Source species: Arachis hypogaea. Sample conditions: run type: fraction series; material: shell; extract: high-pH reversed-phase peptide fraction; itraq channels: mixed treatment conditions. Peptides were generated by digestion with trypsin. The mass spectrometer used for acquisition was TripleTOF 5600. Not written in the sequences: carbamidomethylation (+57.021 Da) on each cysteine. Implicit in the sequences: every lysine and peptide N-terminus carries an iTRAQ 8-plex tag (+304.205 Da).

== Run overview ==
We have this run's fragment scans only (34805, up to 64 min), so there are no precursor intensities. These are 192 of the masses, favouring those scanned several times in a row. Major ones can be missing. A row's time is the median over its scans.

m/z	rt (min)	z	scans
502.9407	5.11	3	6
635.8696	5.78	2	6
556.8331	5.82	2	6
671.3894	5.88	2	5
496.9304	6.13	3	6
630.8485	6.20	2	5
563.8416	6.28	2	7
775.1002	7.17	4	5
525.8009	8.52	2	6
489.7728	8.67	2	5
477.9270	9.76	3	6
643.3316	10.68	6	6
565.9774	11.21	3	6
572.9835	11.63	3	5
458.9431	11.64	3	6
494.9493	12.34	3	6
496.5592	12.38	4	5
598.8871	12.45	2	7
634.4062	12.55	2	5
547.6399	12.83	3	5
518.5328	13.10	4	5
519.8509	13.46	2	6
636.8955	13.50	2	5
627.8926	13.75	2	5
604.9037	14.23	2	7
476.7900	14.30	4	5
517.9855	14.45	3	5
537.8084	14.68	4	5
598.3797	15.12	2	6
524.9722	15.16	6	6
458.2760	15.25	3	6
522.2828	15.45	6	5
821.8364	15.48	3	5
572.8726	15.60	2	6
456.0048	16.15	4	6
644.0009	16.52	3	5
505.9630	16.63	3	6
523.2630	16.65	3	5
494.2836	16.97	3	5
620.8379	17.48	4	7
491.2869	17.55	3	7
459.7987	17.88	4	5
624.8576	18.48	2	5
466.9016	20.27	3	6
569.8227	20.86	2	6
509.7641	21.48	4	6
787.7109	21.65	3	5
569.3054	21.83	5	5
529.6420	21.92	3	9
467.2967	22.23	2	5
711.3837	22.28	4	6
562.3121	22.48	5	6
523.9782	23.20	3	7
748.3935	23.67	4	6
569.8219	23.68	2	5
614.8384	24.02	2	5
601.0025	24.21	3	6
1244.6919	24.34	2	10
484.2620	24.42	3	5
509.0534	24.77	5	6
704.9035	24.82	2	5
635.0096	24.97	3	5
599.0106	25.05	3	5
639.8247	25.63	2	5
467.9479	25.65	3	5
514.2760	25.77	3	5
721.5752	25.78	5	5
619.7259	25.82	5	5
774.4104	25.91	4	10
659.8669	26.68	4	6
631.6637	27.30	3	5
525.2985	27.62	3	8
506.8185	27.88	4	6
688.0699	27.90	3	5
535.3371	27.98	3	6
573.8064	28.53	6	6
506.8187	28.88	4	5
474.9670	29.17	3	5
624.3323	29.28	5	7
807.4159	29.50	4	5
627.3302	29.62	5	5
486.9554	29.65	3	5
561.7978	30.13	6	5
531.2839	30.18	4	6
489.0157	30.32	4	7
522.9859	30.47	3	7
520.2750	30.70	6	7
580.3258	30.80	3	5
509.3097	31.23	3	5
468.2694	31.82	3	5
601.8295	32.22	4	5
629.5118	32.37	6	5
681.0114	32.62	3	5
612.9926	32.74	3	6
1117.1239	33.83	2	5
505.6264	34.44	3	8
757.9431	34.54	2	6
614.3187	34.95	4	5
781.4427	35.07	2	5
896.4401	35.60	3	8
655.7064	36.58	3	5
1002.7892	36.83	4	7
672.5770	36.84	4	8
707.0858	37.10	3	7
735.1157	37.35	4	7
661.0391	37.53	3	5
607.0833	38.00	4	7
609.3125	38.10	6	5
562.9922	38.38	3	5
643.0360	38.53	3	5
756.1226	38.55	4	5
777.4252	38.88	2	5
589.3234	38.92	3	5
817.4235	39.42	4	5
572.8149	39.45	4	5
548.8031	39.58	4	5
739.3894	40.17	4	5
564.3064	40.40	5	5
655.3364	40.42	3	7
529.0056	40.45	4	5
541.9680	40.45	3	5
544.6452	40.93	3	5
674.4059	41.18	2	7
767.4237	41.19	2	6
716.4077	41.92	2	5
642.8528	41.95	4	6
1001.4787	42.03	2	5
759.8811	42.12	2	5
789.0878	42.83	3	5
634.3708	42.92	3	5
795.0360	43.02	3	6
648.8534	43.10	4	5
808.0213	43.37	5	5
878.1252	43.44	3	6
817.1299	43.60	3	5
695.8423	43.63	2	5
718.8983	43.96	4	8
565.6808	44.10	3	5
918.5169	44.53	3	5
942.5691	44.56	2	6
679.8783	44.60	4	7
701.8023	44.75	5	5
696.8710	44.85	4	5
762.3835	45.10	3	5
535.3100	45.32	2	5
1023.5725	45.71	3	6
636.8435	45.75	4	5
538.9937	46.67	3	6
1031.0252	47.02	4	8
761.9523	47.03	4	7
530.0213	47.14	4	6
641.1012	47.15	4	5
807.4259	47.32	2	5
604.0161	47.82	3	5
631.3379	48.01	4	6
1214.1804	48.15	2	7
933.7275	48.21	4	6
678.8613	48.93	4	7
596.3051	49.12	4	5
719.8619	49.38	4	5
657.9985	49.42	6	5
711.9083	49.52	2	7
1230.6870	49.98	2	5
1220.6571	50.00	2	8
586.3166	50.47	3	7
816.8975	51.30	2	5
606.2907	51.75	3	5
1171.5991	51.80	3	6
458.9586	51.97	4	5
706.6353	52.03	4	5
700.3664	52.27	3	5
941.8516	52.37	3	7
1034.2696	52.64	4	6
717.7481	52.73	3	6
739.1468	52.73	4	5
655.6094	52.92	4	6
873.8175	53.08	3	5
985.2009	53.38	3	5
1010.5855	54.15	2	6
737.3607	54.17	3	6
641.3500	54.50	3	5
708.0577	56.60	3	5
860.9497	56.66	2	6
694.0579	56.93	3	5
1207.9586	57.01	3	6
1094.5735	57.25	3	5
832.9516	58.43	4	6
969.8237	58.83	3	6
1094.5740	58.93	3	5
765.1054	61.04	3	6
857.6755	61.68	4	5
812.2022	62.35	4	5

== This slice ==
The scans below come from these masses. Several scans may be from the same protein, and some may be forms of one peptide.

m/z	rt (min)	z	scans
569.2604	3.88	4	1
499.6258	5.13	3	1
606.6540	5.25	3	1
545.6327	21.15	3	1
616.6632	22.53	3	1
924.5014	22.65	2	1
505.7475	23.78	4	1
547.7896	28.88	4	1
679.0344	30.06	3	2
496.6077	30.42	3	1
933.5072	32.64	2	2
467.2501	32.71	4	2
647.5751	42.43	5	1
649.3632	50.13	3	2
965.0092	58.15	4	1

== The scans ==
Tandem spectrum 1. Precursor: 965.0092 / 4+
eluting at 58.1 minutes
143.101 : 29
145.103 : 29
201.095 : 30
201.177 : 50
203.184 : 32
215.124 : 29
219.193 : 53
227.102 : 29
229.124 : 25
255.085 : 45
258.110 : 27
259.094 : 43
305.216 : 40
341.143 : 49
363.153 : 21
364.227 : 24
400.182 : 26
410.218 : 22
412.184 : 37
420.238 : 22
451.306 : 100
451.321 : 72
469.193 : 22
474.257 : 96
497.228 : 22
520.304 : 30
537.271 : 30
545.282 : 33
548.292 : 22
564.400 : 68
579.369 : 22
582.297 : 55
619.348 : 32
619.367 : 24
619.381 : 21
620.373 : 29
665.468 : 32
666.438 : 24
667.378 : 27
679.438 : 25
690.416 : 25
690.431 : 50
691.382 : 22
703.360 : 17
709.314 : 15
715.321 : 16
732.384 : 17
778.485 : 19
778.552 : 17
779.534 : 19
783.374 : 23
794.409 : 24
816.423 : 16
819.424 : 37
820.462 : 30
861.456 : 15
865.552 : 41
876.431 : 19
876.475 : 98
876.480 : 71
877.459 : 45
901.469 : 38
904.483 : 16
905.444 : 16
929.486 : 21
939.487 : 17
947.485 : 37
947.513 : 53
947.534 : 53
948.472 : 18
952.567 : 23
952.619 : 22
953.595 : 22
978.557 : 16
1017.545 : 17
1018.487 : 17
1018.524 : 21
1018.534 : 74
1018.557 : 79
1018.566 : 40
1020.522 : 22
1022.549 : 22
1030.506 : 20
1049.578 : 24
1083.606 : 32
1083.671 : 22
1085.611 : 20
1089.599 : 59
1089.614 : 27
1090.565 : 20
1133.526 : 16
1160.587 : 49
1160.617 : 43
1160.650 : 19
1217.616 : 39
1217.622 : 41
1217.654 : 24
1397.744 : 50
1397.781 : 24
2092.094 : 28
Candidate peptides: {"TNVAEGAAAAGMGSSSVPENAGLLGWAMSSLTLK": "90%"}
From: Protein kinase domain-containing protein (Ahy_A09g043944, A0A445BJA7)
Identified fragments:
int. AEG: 258.11
int. PENA: 412.18
y(1): 451.32
b(2): 520.30
y(2): 564.40
b(3): 619.37
b(4): 690.42
y(5): 865.55
b(6): 876.48
b(7)-H2O: 929.49
b(7): 947.51
b(8): 1018.56
b(9): 1089.60
b(10): 1160.62
b(11): 1217.65
y(10): 1397.78

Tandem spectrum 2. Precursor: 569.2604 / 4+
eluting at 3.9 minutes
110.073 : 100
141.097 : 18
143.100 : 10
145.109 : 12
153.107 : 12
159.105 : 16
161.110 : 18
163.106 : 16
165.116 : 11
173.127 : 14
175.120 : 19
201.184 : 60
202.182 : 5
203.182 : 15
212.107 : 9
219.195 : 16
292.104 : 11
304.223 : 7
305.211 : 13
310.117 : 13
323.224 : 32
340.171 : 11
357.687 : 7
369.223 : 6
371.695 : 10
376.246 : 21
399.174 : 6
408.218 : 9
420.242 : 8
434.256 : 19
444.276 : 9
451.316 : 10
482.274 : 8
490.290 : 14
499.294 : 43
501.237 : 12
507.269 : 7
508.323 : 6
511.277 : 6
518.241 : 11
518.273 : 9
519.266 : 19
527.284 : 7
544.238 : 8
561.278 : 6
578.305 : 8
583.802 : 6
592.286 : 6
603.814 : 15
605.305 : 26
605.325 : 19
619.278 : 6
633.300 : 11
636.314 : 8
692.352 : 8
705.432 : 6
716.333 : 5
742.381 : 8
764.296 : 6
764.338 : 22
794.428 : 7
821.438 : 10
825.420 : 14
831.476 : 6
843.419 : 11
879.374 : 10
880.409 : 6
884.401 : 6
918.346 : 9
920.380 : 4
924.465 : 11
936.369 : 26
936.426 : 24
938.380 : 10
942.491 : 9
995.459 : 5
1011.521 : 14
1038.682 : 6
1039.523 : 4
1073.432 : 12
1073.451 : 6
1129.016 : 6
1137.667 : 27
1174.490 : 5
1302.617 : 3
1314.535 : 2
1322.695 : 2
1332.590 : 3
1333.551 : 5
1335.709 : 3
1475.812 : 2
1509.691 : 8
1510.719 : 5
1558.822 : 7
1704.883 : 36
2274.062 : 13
Candidate peptides: {"ANDHTVSATHGDMDQNTR": "99%"}
From: RNA helicase (Ahy_B09g095296, A0A444XDG9)
Identified fragments:
immonium H: 110.07
y(1): 175.12
intact tag: 305.21
int. HGD: 310.12
b(4) 2+: 371.70
b(1): 376.25
b(2): 490.29
y(4)-NH3: 501.24
y(4): 518.27
b(3): 605.33
y(5): 633.30
b(4): 742.38
y(6): 764.34
b(5)-H2O: 825.42
b(5): 843.42
y(7): 879.37
y(8): 936.37
b(6): 942.49
b(7)-H2O: 1011.52
y(9): 1073.45
y(10): 1174.49
y(12)-H2O: 1314.54
b(12): 1510.72
parent: 2274.06

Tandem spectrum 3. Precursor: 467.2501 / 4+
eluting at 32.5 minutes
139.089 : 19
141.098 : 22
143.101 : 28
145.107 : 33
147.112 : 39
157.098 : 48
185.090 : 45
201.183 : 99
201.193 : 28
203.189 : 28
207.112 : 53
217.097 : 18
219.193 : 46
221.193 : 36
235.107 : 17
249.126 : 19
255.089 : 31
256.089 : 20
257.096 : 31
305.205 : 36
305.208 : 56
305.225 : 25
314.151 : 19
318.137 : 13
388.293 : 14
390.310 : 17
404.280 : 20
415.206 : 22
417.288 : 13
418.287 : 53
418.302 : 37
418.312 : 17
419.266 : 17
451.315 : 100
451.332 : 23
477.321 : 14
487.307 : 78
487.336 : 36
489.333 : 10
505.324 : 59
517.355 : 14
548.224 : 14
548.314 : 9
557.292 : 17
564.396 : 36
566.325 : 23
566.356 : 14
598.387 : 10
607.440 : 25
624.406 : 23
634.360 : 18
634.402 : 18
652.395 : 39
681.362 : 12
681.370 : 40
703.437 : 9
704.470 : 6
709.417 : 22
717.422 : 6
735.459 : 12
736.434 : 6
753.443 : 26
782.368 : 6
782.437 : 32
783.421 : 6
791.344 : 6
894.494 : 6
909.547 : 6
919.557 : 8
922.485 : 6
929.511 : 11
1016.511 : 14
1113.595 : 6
Candidate peptides: {"LSFTPSFTDDK": "99%"}
From: phosphoribosylformylglycinamidine synthase (Ahy_A08g040231, A0A445BYL8)
Identified fragments:
a(1): 390.31
b(1): 418.30
y(1): 451.32
b(2): 505.32
y(7) 2+: 557.29
y(2): 566.36
a(3): 624.41
b(3): 652.40
y(3): 681.37
b(4): 753.44
y(6): 1016.51
y(7): 1113.60

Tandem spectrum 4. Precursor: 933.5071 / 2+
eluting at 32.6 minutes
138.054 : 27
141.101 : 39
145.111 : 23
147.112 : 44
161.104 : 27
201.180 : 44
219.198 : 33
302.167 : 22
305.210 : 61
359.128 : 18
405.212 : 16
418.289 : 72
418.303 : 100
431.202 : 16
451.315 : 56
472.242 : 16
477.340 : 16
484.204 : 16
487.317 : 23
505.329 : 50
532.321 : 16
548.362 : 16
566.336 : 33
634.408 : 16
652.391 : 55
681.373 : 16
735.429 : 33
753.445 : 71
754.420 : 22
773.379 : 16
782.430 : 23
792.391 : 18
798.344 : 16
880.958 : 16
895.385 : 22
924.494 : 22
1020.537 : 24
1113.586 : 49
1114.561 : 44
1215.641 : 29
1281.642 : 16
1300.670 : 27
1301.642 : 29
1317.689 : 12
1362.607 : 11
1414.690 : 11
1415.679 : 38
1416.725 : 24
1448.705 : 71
Same neutral mass as scan 3, in a different charge state and at about the same time. Recurring here: that scan's b(1), b(2), b(3), b(4), y(1), y(3) and y(7).
Candidate peptides: {"LSFTPSFTDDK": "99%"}
From: phosphoribosylformylglycinamidine synthase (Ahy_A08g040231, A0A445BYL8)
Identified fragments:
intact tag: 305.21
b(1): 418.30
y(1): 451.32
a(2): 477.34
b(2)-H2O: 487.32
b(2): 505.33
y(2): 566.34
b(3): 652.39
y(3): 681.37
b(4)-H2O: 735.43
b(4): 753.45
y(4): 782.43
parent-H2O 2+: 924.49
y(7): 1113.59
b(9): 1300.67
b(10): 1415.68
y(10): 1448.71

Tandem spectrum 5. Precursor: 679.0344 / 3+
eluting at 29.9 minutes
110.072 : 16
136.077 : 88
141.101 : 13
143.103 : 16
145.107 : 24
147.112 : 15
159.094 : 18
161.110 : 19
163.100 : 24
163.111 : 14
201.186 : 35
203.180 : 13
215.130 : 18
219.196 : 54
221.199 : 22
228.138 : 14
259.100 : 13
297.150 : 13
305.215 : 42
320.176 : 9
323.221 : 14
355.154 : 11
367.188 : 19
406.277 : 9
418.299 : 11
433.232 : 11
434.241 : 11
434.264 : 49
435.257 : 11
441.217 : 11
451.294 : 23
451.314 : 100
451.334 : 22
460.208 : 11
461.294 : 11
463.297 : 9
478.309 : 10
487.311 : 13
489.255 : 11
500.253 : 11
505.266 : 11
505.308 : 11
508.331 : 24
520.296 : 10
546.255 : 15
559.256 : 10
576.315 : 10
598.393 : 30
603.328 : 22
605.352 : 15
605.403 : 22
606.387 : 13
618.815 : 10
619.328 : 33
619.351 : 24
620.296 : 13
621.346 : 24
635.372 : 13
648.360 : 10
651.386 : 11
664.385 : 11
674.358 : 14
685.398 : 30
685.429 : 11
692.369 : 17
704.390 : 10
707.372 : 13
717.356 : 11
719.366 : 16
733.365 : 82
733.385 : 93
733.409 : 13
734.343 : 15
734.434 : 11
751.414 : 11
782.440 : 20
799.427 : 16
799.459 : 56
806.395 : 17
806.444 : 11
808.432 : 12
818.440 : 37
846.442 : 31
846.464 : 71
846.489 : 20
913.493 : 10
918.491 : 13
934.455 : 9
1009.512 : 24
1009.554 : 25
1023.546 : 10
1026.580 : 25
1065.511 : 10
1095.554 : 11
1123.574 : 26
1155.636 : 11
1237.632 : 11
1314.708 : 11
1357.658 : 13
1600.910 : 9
Candidate peptides: {"EANNLYNLNSFK": "99%"}
From: Ribosomal eL28/Mak16 domain-containing protein (Ahy_A07g036178, A0A445CFG7)
Identified fragments:
immonium Y: 136.08
y(1): 451.31
y(2): 598.39
b(3): 619.33
y(3): 685.43
b(4): 733.39
y(4)-NH3: 782.44
y(4): 799.46
b(5): 846.46
b(6): 1009.51
y(6)-NH3: 1009.55
y(6): 1026.58
b(7): 1123.57

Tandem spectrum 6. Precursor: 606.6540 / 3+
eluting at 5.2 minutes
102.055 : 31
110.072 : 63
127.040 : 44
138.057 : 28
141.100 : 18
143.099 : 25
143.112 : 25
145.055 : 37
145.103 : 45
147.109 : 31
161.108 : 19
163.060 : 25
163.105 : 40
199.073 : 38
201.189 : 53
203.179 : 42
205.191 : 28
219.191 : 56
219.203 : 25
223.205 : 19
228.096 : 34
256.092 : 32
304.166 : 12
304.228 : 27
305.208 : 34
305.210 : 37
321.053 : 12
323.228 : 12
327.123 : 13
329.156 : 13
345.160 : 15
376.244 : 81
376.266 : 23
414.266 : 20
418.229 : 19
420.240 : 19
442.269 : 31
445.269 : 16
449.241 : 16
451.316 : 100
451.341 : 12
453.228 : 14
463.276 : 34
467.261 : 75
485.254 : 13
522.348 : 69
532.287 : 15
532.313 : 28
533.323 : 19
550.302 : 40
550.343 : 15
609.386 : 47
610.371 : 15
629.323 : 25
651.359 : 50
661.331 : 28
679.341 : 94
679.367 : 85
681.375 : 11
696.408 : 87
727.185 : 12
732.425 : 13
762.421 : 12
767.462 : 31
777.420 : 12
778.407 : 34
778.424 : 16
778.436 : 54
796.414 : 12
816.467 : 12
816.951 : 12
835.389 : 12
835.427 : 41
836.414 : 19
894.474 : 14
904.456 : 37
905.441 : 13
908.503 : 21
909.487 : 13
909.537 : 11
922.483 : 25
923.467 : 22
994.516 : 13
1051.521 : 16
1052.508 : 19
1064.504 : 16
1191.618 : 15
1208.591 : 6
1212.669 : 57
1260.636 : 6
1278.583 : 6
Candidate peptides: {"ASSEVGSEASSAK": "99%"}
From: PDZ domain-containing protein (Ahy_B03g063395, A0A444ZX67)
Identified fragments:
immonium E: 102.06
intact tag: 305.21
b(1): 376.24
b(2)-H2O: 445.27
y(1): 451.32
b(2): 463.28
y(2): 522.35
b(3)-H2O: 532.31
y(3): 609.39
a(4): 651.36
b(4): 679.37
y(4): 696.41
y(5): 767.46
b(5): 778.42
b(7)-H2O: 904.46
parent 2+: 909.49
b(7): 922.48
b(8): 1051.52

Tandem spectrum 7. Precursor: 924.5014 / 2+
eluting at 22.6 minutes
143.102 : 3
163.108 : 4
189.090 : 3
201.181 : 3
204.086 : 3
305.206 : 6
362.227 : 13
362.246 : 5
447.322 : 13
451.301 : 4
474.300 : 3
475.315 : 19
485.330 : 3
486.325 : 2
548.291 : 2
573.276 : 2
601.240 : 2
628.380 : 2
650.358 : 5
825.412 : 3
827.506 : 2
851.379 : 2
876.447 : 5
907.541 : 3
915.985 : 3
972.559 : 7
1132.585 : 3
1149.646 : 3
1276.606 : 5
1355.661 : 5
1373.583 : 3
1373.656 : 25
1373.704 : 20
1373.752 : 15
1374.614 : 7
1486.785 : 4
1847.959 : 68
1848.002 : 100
Candidate peptides: {"GIPGSGAQPEFSAGIR": "90%"}
From: AT-hook motif nuclear-localized protein (Ahy_B04g071995, A0A444ZM48)
Identified fragments:
a(2): 447.32
b(2): 475.32
y(6): 650.36
y(8): 876.45
parent-NH3 2+: 915.99
b(8): 972.56
y(11): 1132.59
y(13): 1276.61
y(14)-H2O: 1355.66
y(14): 1373.70
y(15): 1486.79
parent: 1848.00

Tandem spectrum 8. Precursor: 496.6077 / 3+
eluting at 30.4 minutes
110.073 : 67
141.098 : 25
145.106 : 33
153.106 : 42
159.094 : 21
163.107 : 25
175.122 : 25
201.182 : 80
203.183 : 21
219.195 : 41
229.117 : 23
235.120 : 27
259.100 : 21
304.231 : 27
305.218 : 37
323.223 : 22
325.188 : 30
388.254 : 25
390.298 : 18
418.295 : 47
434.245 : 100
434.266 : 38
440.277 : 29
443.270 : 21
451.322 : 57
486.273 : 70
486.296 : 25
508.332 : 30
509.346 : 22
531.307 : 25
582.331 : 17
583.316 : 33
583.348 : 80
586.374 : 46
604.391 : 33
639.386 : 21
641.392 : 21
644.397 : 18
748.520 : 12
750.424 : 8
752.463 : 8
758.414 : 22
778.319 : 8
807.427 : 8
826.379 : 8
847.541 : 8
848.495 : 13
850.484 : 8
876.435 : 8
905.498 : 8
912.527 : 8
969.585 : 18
Candidate peptides: none found

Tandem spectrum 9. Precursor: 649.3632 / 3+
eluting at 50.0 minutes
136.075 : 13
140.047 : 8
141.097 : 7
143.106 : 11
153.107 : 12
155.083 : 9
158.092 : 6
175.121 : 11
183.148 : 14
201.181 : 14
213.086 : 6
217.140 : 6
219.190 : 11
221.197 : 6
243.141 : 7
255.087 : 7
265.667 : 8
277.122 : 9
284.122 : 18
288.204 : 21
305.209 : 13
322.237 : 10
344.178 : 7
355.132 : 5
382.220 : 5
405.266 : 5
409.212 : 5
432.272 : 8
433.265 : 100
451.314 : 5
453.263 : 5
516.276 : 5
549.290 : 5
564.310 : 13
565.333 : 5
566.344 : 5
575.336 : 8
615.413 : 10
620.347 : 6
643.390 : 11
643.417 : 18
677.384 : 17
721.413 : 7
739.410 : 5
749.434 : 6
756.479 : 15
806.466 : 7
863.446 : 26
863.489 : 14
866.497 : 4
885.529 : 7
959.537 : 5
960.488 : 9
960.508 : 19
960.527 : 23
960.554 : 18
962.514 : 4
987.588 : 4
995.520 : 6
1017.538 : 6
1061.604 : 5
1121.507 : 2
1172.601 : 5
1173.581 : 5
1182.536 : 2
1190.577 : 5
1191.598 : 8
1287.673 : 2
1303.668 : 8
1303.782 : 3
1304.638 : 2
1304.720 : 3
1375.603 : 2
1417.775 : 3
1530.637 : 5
Candidate peptides: {"QPLLETPGEIFELR": "99%"}
From: Cupin type-2 domain-containing protein (Ahy_B01g053506, A0A445ARW1)
Identified fragments:
y(1)-NH3: 158.09
y(1): 175.12
int. PGE: 284.12
y(2): 288.20
intact tag: 305.21
int. LET: 344.18
a(1): 405.27
b(1): 433.27
y(4): 564.31
a(3): 615.41
b(3): 643.42
y(5): 677.38
b(4): 756.48
y(7): 863.45
b(5): 885.53
y(8): 960.51
y(10)-H2O: 1172.60
y(10)-NH3: 1173.58
y(10): 1190.58
y(11): 1303.67

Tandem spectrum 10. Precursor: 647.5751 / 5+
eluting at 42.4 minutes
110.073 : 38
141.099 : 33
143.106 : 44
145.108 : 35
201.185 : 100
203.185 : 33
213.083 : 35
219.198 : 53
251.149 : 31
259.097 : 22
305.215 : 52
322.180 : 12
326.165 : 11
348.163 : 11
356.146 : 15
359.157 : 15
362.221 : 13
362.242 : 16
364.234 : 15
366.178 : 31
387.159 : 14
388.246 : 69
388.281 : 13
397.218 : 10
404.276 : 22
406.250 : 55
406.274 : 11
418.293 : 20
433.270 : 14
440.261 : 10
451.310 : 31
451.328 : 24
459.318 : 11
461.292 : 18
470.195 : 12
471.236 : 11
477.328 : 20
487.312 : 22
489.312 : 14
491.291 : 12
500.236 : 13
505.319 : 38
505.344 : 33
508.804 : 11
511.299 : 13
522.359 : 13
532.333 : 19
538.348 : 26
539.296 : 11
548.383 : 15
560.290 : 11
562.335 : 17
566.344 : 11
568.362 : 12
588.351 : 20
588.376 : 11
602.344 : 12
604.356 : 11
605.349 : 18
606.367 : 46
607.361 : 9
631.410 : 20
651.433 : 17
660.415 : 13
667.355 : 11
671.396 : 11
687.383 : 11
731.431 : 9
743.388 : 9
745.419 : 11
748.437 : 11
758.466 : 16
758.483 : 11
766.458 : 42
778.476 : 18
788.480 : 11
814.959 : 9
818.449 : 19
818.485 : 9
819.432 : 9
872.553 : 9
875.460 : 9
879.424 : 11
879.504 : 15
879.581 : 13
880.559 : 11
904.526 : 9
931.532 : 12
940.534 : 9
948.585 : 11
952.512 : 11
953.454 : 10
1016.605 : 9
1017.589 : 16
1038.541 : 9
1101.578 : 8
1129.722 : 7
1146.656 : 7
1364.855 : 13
Candidate peptides: {"TVTPDLKLEDDGVLLHIDLSK": "99%"}
From: phosphoribosylformylglycinamidine synthase (Ahy_A08g040231, A0A445BYL8)
Identified fragments:
immonium H: 110.07
y(1): 451.31
a(2): 477.33
b(2)-H2O: 487.31
b(2): 505.32
y(6) 2+: 508.80
y(2): 538.35
b(3)-H2O: 588.38
b(3): 606.37
y(3): 651.43
y(4)-H2O: 748.44
y(4): 766.46
y(12) 2+: 814.96
b(5): 818.45
b(6): 931.53
y(6): 1016.61

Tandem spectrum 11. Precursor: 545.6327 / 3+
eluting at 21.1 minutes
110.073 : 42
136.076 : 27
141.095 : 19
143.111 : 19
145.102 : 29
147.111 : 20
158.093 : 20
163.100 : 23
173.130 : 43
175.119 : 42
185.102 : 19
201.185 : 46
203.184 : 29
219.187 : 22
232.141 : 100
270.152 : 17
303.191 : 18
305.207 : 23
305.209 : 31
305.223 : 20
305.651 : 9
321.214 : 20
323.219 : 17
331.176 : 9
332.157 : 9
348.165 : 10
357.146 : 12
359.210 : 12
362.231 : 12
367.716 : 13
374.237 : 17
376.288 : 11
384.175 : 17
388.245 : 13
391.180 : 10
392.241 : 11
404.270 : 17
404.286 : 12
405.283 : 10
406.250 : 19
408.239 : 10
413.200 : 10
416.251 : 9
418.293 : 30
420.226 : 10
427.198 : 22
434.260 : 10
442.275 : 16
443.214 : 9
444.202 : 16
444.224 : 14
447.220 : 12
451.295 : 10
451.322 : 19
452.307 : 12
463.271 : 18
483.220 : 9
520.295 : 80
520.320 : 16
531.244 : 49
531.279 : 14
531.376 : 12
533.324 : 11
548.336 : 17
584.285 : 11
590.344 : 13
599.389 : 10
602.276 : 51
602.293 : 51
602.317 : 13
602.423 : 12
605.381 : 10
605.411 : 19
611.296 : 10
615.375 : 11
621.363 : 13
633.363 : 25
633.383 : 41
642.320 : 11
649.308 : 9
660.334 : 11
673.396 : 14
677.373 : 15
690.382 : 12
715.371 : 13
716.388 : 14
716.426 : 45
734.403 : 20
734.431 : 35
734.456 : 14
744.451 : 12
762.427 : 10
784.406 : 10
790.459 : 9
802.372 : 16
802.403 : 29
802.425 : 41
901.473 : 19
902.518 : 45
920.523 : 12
Candidate peptides: {"TGGLTVSLASPDGR": "99%"}
From: AT-hook motif nuclear-localized protein (Ahy_B04g071995, A0A444ZM48)
Identified fragments:
y(1)-NH3: 158.09
y(1): 175.12
y(2): 232.14
intact tag: 305.21
y(4)-NH3: 427.20
y(4): 444.22
b(3): 520.30
y(5): 531.24
y(6)-H2O: 584.29
y(6): 602.29
b(4)-H2O: 615.38
b(4): 633.38
y(7): 715.37
b(5)-H2O: 716.43
b(5): 734.43
y(8)-H2O: 784.41
y(8): 802.40
y(9): 901.47
b(7)-H2O: 902.52
b(7): 920.52

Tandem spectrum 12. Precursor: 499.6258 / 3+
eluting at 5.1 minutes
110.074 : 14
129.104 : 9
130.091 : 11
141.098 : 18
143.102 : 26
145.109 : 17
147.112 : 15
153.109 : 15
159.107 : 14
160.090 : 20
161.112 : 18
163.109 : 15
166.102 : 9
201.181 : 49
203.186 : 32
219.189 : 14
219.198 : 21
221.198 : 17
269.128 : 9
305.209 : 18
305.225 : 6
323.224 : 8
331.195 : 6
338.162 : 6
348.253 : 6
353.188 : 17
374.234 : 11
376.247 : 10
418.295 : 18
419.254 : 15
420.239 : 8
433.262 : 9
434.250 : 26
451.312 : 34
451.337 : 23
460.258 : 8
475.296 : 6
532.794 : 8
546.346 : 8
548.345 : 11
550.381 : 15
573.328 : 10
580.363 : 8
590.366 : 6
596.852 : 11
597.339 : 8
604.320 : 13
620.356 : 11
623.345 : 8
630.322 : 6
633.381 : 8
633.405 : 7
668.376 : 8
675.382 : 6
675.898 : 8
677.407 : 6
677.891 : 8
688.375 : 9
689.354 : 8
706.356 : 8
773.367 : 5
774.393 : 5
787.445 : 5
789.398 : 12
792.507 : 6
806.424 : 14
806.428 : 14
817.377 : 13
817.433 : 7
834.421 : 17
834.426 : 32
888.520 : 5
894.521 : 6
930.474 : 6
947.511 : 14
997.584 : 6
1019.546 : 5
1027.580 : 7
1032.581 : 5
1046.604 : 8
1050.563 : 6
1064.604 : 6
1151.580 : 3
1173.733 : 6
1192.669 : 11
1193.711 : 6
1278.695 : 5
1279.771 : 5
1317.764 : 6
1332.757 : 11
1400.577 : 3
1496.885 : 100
Candidate peptides: {"ERDEIVK": "85%"}
From: argininosuccinate lyase (Ahy_A08g038550, A0A445BTQ3)
Identified fragments:
intact tag: 305.21
b(3) 2+: 353.19
b(1): 434.25
y(1): 451.31
y(2): 550.38
b(2)-NH3: 573.33
b(2): 590.37
y(4): 792.51
a(4): 806.42
b(4): 834.43
b(5)-NH3: 930.47
b(5): 947.51
y(6)-NH3: 1046.60
parent: 1496.89

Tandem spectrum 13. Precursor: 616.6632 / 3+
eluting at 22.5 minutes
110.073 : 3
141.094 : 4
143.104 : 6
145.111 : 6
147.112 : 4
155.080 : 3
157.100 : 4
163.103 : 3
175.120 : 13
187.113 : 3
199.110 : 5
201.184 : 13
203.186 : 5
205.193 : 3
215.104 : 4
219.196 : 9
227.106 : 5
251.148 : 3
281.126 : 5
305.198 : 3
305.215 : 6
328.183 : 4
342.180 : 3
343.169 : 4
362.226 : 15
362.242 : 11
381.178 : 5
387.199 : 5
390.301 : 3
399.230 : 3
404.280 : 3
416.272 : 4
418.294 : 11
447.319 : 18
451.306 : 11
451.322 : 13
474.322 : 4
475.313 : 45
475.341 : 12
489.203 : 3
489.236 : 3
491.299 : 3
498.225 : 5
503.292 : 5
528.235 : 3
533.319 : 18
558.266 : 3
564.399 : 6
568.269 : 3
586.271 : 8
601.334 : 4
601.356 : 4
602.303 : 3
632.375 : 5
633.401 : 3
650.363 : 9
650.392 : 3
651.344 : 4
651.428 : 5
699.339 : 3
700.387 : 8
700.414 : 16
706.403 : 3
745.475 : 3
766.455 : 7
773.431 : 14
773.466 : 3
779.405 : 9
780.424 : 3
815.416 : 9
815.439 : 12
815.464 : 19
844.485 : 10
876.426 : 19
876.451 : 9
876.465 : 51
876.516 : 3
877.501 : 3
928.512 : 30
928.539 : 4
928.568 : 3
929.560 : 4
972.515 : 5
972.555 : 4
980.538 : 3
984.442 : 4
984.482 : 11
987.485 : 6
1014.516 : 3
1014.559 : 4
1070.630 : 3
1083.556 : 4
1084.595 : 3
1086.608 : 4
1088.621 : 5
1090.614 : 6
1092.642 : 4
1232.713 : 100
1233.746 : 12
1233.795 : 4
The same neutral mass as scan 7, at another charge and at about the same time. Shared peaks include scan 7's b(2), b(8), y(6) and y(8).
Candidate peptides: {"GIPGSGAQPEFSAGIR": "99%"}
From: AT-hook motif nuclear-localized protein (Ahy_B04g071995, A0A444ZM48)
Identified fragments:
y(1): 175.12
intact tag: 305.22
y(4)-NH3: 399.23
a(2): 447.32
b(2): 475.31
y(5): 503.29
y(6): 650.36
b(6): 773.43
y(7): 779.41
b(7): 844.49
y(8): 876.45
b(8): 972.56
y(9)-NH3: 987.49

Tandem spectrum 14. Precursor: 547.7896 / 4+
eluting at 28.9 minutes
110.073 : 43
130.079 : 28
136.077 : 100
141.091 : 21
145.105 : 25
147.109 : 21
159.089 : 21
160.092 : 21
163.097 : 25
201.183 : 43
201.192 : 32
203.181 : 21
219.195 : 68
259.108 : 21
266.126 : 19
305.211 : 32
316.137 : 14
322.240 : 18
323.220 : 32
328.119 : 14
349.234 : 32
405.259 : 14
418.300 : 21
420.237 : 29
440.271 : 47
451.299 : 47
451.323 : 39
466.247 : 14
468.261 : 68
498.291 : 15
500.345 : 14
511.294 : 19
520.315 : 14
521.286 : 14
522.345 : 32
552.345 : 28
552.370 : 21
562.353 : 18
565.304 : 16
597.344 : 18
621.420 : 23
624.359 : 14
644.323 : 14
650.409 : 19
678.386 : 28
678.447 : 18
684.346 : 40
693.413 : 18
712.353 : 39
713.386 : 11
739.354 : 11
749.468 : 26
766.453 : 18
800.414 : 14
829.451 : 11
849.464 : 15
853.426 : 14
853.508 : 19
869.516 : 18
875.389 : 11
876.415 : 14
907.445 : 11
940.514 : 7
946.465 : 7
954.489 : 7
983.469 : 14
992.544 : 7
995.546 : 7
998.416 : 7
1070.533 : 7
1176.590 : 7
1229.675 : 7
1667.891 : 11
Candidate peptides: {"DEYYAWGLHQVAK": "80%"}
From: Protein kinase domain-containing protein (Ahy_A09g043944, A0A445BJA7), if the peptide is right
Identified fragments:
immonium H: 110.07
immonium Y: 136.08
immonium W: 159.09
intact tag: 305.21
b(1): 420.24
y(1): 451.32
y(7)-NH3 2+: 520.32
a(2): 521.29
y(2): 522.35
y(3): 621.42
a(3): 684.35
b(3): 712.35
y(4): 749.47
y(5)-NH3: 869.52
b(4): 875.39
b(5): 946.47

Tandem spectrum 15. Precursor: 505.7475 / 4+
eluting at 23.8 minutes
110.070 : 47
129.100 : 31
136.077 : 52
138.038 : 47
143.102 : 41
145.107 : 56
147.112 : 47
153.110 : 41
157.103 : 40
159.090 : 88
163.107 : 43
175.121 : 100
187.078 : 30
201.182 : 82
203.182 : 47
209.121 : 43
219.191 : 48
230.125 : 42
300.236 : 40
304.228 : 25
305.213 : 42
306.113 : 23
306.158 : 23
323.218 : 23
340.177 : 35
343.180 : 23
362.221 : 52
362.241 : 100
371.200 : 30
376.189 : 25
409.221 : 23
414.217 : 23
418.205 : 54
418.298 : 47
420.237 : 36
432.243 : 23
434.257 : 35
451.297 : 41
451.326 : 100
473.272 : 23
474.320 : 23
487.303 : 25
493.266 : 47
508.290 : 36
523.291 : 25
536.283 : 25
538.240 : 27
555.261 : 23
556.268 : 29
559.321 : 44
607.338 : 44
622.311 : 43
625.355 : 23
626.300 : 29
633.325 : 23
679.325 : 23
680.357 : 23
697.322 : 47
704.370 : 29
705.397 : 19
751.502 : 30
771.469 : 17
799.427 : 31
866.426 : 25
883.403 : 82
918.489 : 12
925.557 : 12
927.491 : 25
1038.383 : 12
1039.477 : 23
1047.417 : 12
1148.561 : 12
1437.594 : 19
Candidate peptides: {"GMEGSTLGVWAAHGEGR via the M+1 peak": "80%"}
From: phosphoribosylformylglycinamidine synthase (Ahy_A08g040231, A0A445BYL8), if the peptide is right
Identified fragments:
immonium H: 110.07
immonium W: 159.09
y(1): 175.12
intact tag: 305.21
y(4): 418.21
b(2): 493.27
y(5)-NH3: 538.24
y(5): 555.26
y(5) iso1: 556.27
b(3): 622.31
y(6): 626.30
y(7)-H2O: 679.33
y(8): 883.40

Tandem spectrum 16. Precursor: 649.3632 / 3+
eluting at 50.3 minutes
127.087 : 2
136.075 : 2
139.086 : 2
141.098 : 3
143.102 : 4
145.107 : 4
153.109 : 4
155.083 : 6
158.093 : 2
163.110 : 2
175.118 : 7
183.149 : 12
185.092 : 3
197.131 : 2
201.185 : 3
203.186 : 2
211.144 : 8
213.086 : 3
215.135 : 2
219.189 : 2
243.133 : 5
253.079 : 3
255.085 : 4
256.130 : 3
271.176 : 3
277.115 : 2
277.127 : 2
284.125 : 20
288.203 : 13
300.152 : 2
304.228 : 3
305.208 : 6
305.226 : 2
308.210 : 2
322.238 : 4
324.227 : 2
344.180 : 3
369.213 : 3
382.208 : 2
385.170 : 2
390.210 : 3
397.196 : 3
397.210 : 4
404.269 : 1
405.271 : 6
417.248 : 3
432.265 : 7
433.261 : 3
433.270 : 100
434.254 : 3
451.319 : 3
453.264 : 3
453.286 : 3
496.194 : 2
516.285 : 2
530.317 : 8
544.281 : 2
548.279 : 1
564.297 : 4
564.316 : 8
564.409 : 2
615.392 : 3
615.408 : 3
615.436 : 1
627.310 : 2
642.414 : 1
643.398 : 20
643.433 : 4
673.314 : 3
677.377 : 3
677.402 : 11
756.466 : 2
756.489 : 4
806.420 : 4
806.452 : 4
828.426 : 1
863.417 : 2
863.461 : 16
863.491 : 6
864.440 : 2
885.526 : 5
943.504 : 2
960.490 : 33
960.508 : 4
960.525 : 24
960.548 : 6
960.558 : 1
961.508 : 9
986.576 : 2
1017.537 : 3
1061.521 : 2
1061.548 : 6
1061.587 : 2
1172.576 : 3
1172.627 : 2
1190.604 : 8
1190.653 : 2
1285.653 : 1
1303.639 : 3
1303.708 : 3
The same precursor as scan 9 and at about the same time. Recurring here: scan 9's b(1), b(4), b(5), y(1), y(2), y(4), y(7) and y(8).
Candidate peptides: {"QPLLETPGEIFELR": "99%"}
From: Cupin type-2 domain-containing protein (Ahy_B01g053506, A0A445ARW1)
Identified fragments:
y(1)-NH3: 158.09
y(1): 175.12
int. PL-CO: 183.15
int. PL: 211.14
int. LE: 243.13
int. TPG: 256.13
y(2)-NH3: 271.18
int. PGE: 284.13
y(2): 288.20
int. PLL: 324.23
int. LET: 344.18
int. ETPG: 385.17
int. PGEI: 397.21
a(1): 405.27
y(3): 417.25
b(1): 433.27
b(2): 530.32
y(4): 564.32
a(3): 615.41
b(3): 643.40
int. PGEIFE: 673.31
y(5): 677.40
b(4): 756.49
y(6): 806.45
y(7): 863.46
b(5): 885.53
y(8)-NH3: 943.50
y(8): 960.51
b(6): 986.58
y(9): 1061.55
y(10)-H2O: 1172.58
y(10): 1190.60
y(11): 1303.71

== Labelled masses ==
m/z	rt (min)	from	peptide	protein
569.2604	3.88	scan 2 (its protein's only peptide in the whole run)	ANDHTVSATHGDMDQNTR	RNA helicase (A0A444XDG9) (rests on one peptide)
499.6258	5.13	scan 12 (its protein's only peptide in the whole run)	ERDEIVK	argininosuccinate lyase (A0A445BTQ3) (rests on one peptide)
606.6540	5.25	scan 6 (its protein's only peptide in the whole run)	ASSEVGSEASSAK	PDZ domain-containing protein (A0A444ZX67) (rests on one peptide)
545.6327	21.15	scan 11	TGGLTVSLASPDGR	AT-hook motif nuclear-localized protein (A0A444ZM48)
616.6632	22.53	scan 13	GIPGSGAQPEFSAGIR	AT-hook motif nuclear-localized protein (A0A444ZM48)
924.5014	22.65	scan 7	GIPGSGAQPEFSAGIR	AT-hook motif nuclear-localized protein (A0A444ZM48)
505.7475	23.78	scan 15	GMEGSTLGVWAAHGEGR via the M+1 peak (uncertain)	phosphoribosylformylglycinamidine synthase (A0A445BYL8), if the peptide is right
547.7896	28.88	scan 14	DEYYAWGLHQVAK (uncertain)	Protein kinase domain-containing protein (A0A445BJA7), if the peptide is right
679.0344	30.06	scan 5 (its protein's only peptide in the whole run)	EANNLYNLNSFK	Ribosomal eL28/Mak16 domain-containing protein (A0A445CFG7) (rests on one peptide)
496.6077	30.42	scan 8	unlabelled	-
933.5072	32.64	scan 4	LSFTPSFTDDK	phosphoribosylformylglycinamidine synthase (A0A445BYL8)
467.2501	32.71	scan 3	LSFTPSFTDDK	phosphoribosylformylglycinamidine synthase (A0A445BYL8)
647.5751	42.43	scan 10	TVTPDLKLEDDGVLLHIDLSK	phosphoribosylformylglycinamidine synthase (A0A445BYL8)
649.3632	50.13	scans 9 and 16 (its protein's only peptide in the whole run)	QPLLETPGEIFELR	Cupin type-2 domain-containing protein (A0A445ARW1) (rests on one peptide)
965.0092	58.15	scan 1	TNVAEGAAAAGMGSSSVPENAGLLGWAMSSLTLK	Protein kinase domain-containing protein (A0A445BJA7)

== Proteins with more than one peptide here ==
- Scans 3, 4 and 10: 2 peptides of phosphoribosylformylglycinamidine synthase (Ahy_A08g040231, A0A445BYL8). These scans cover residues 957-977 and 1161-1171 of its 1448 residues. Scan 15 may belong here too.
- Scans 7, 11 and 13: 2 peptides of AT-hook motif nuclear-localized protein (Ahy_B04g071995, A0A444ZM48). These scans cover residues 16-31 and 225-238 of its 333 residues.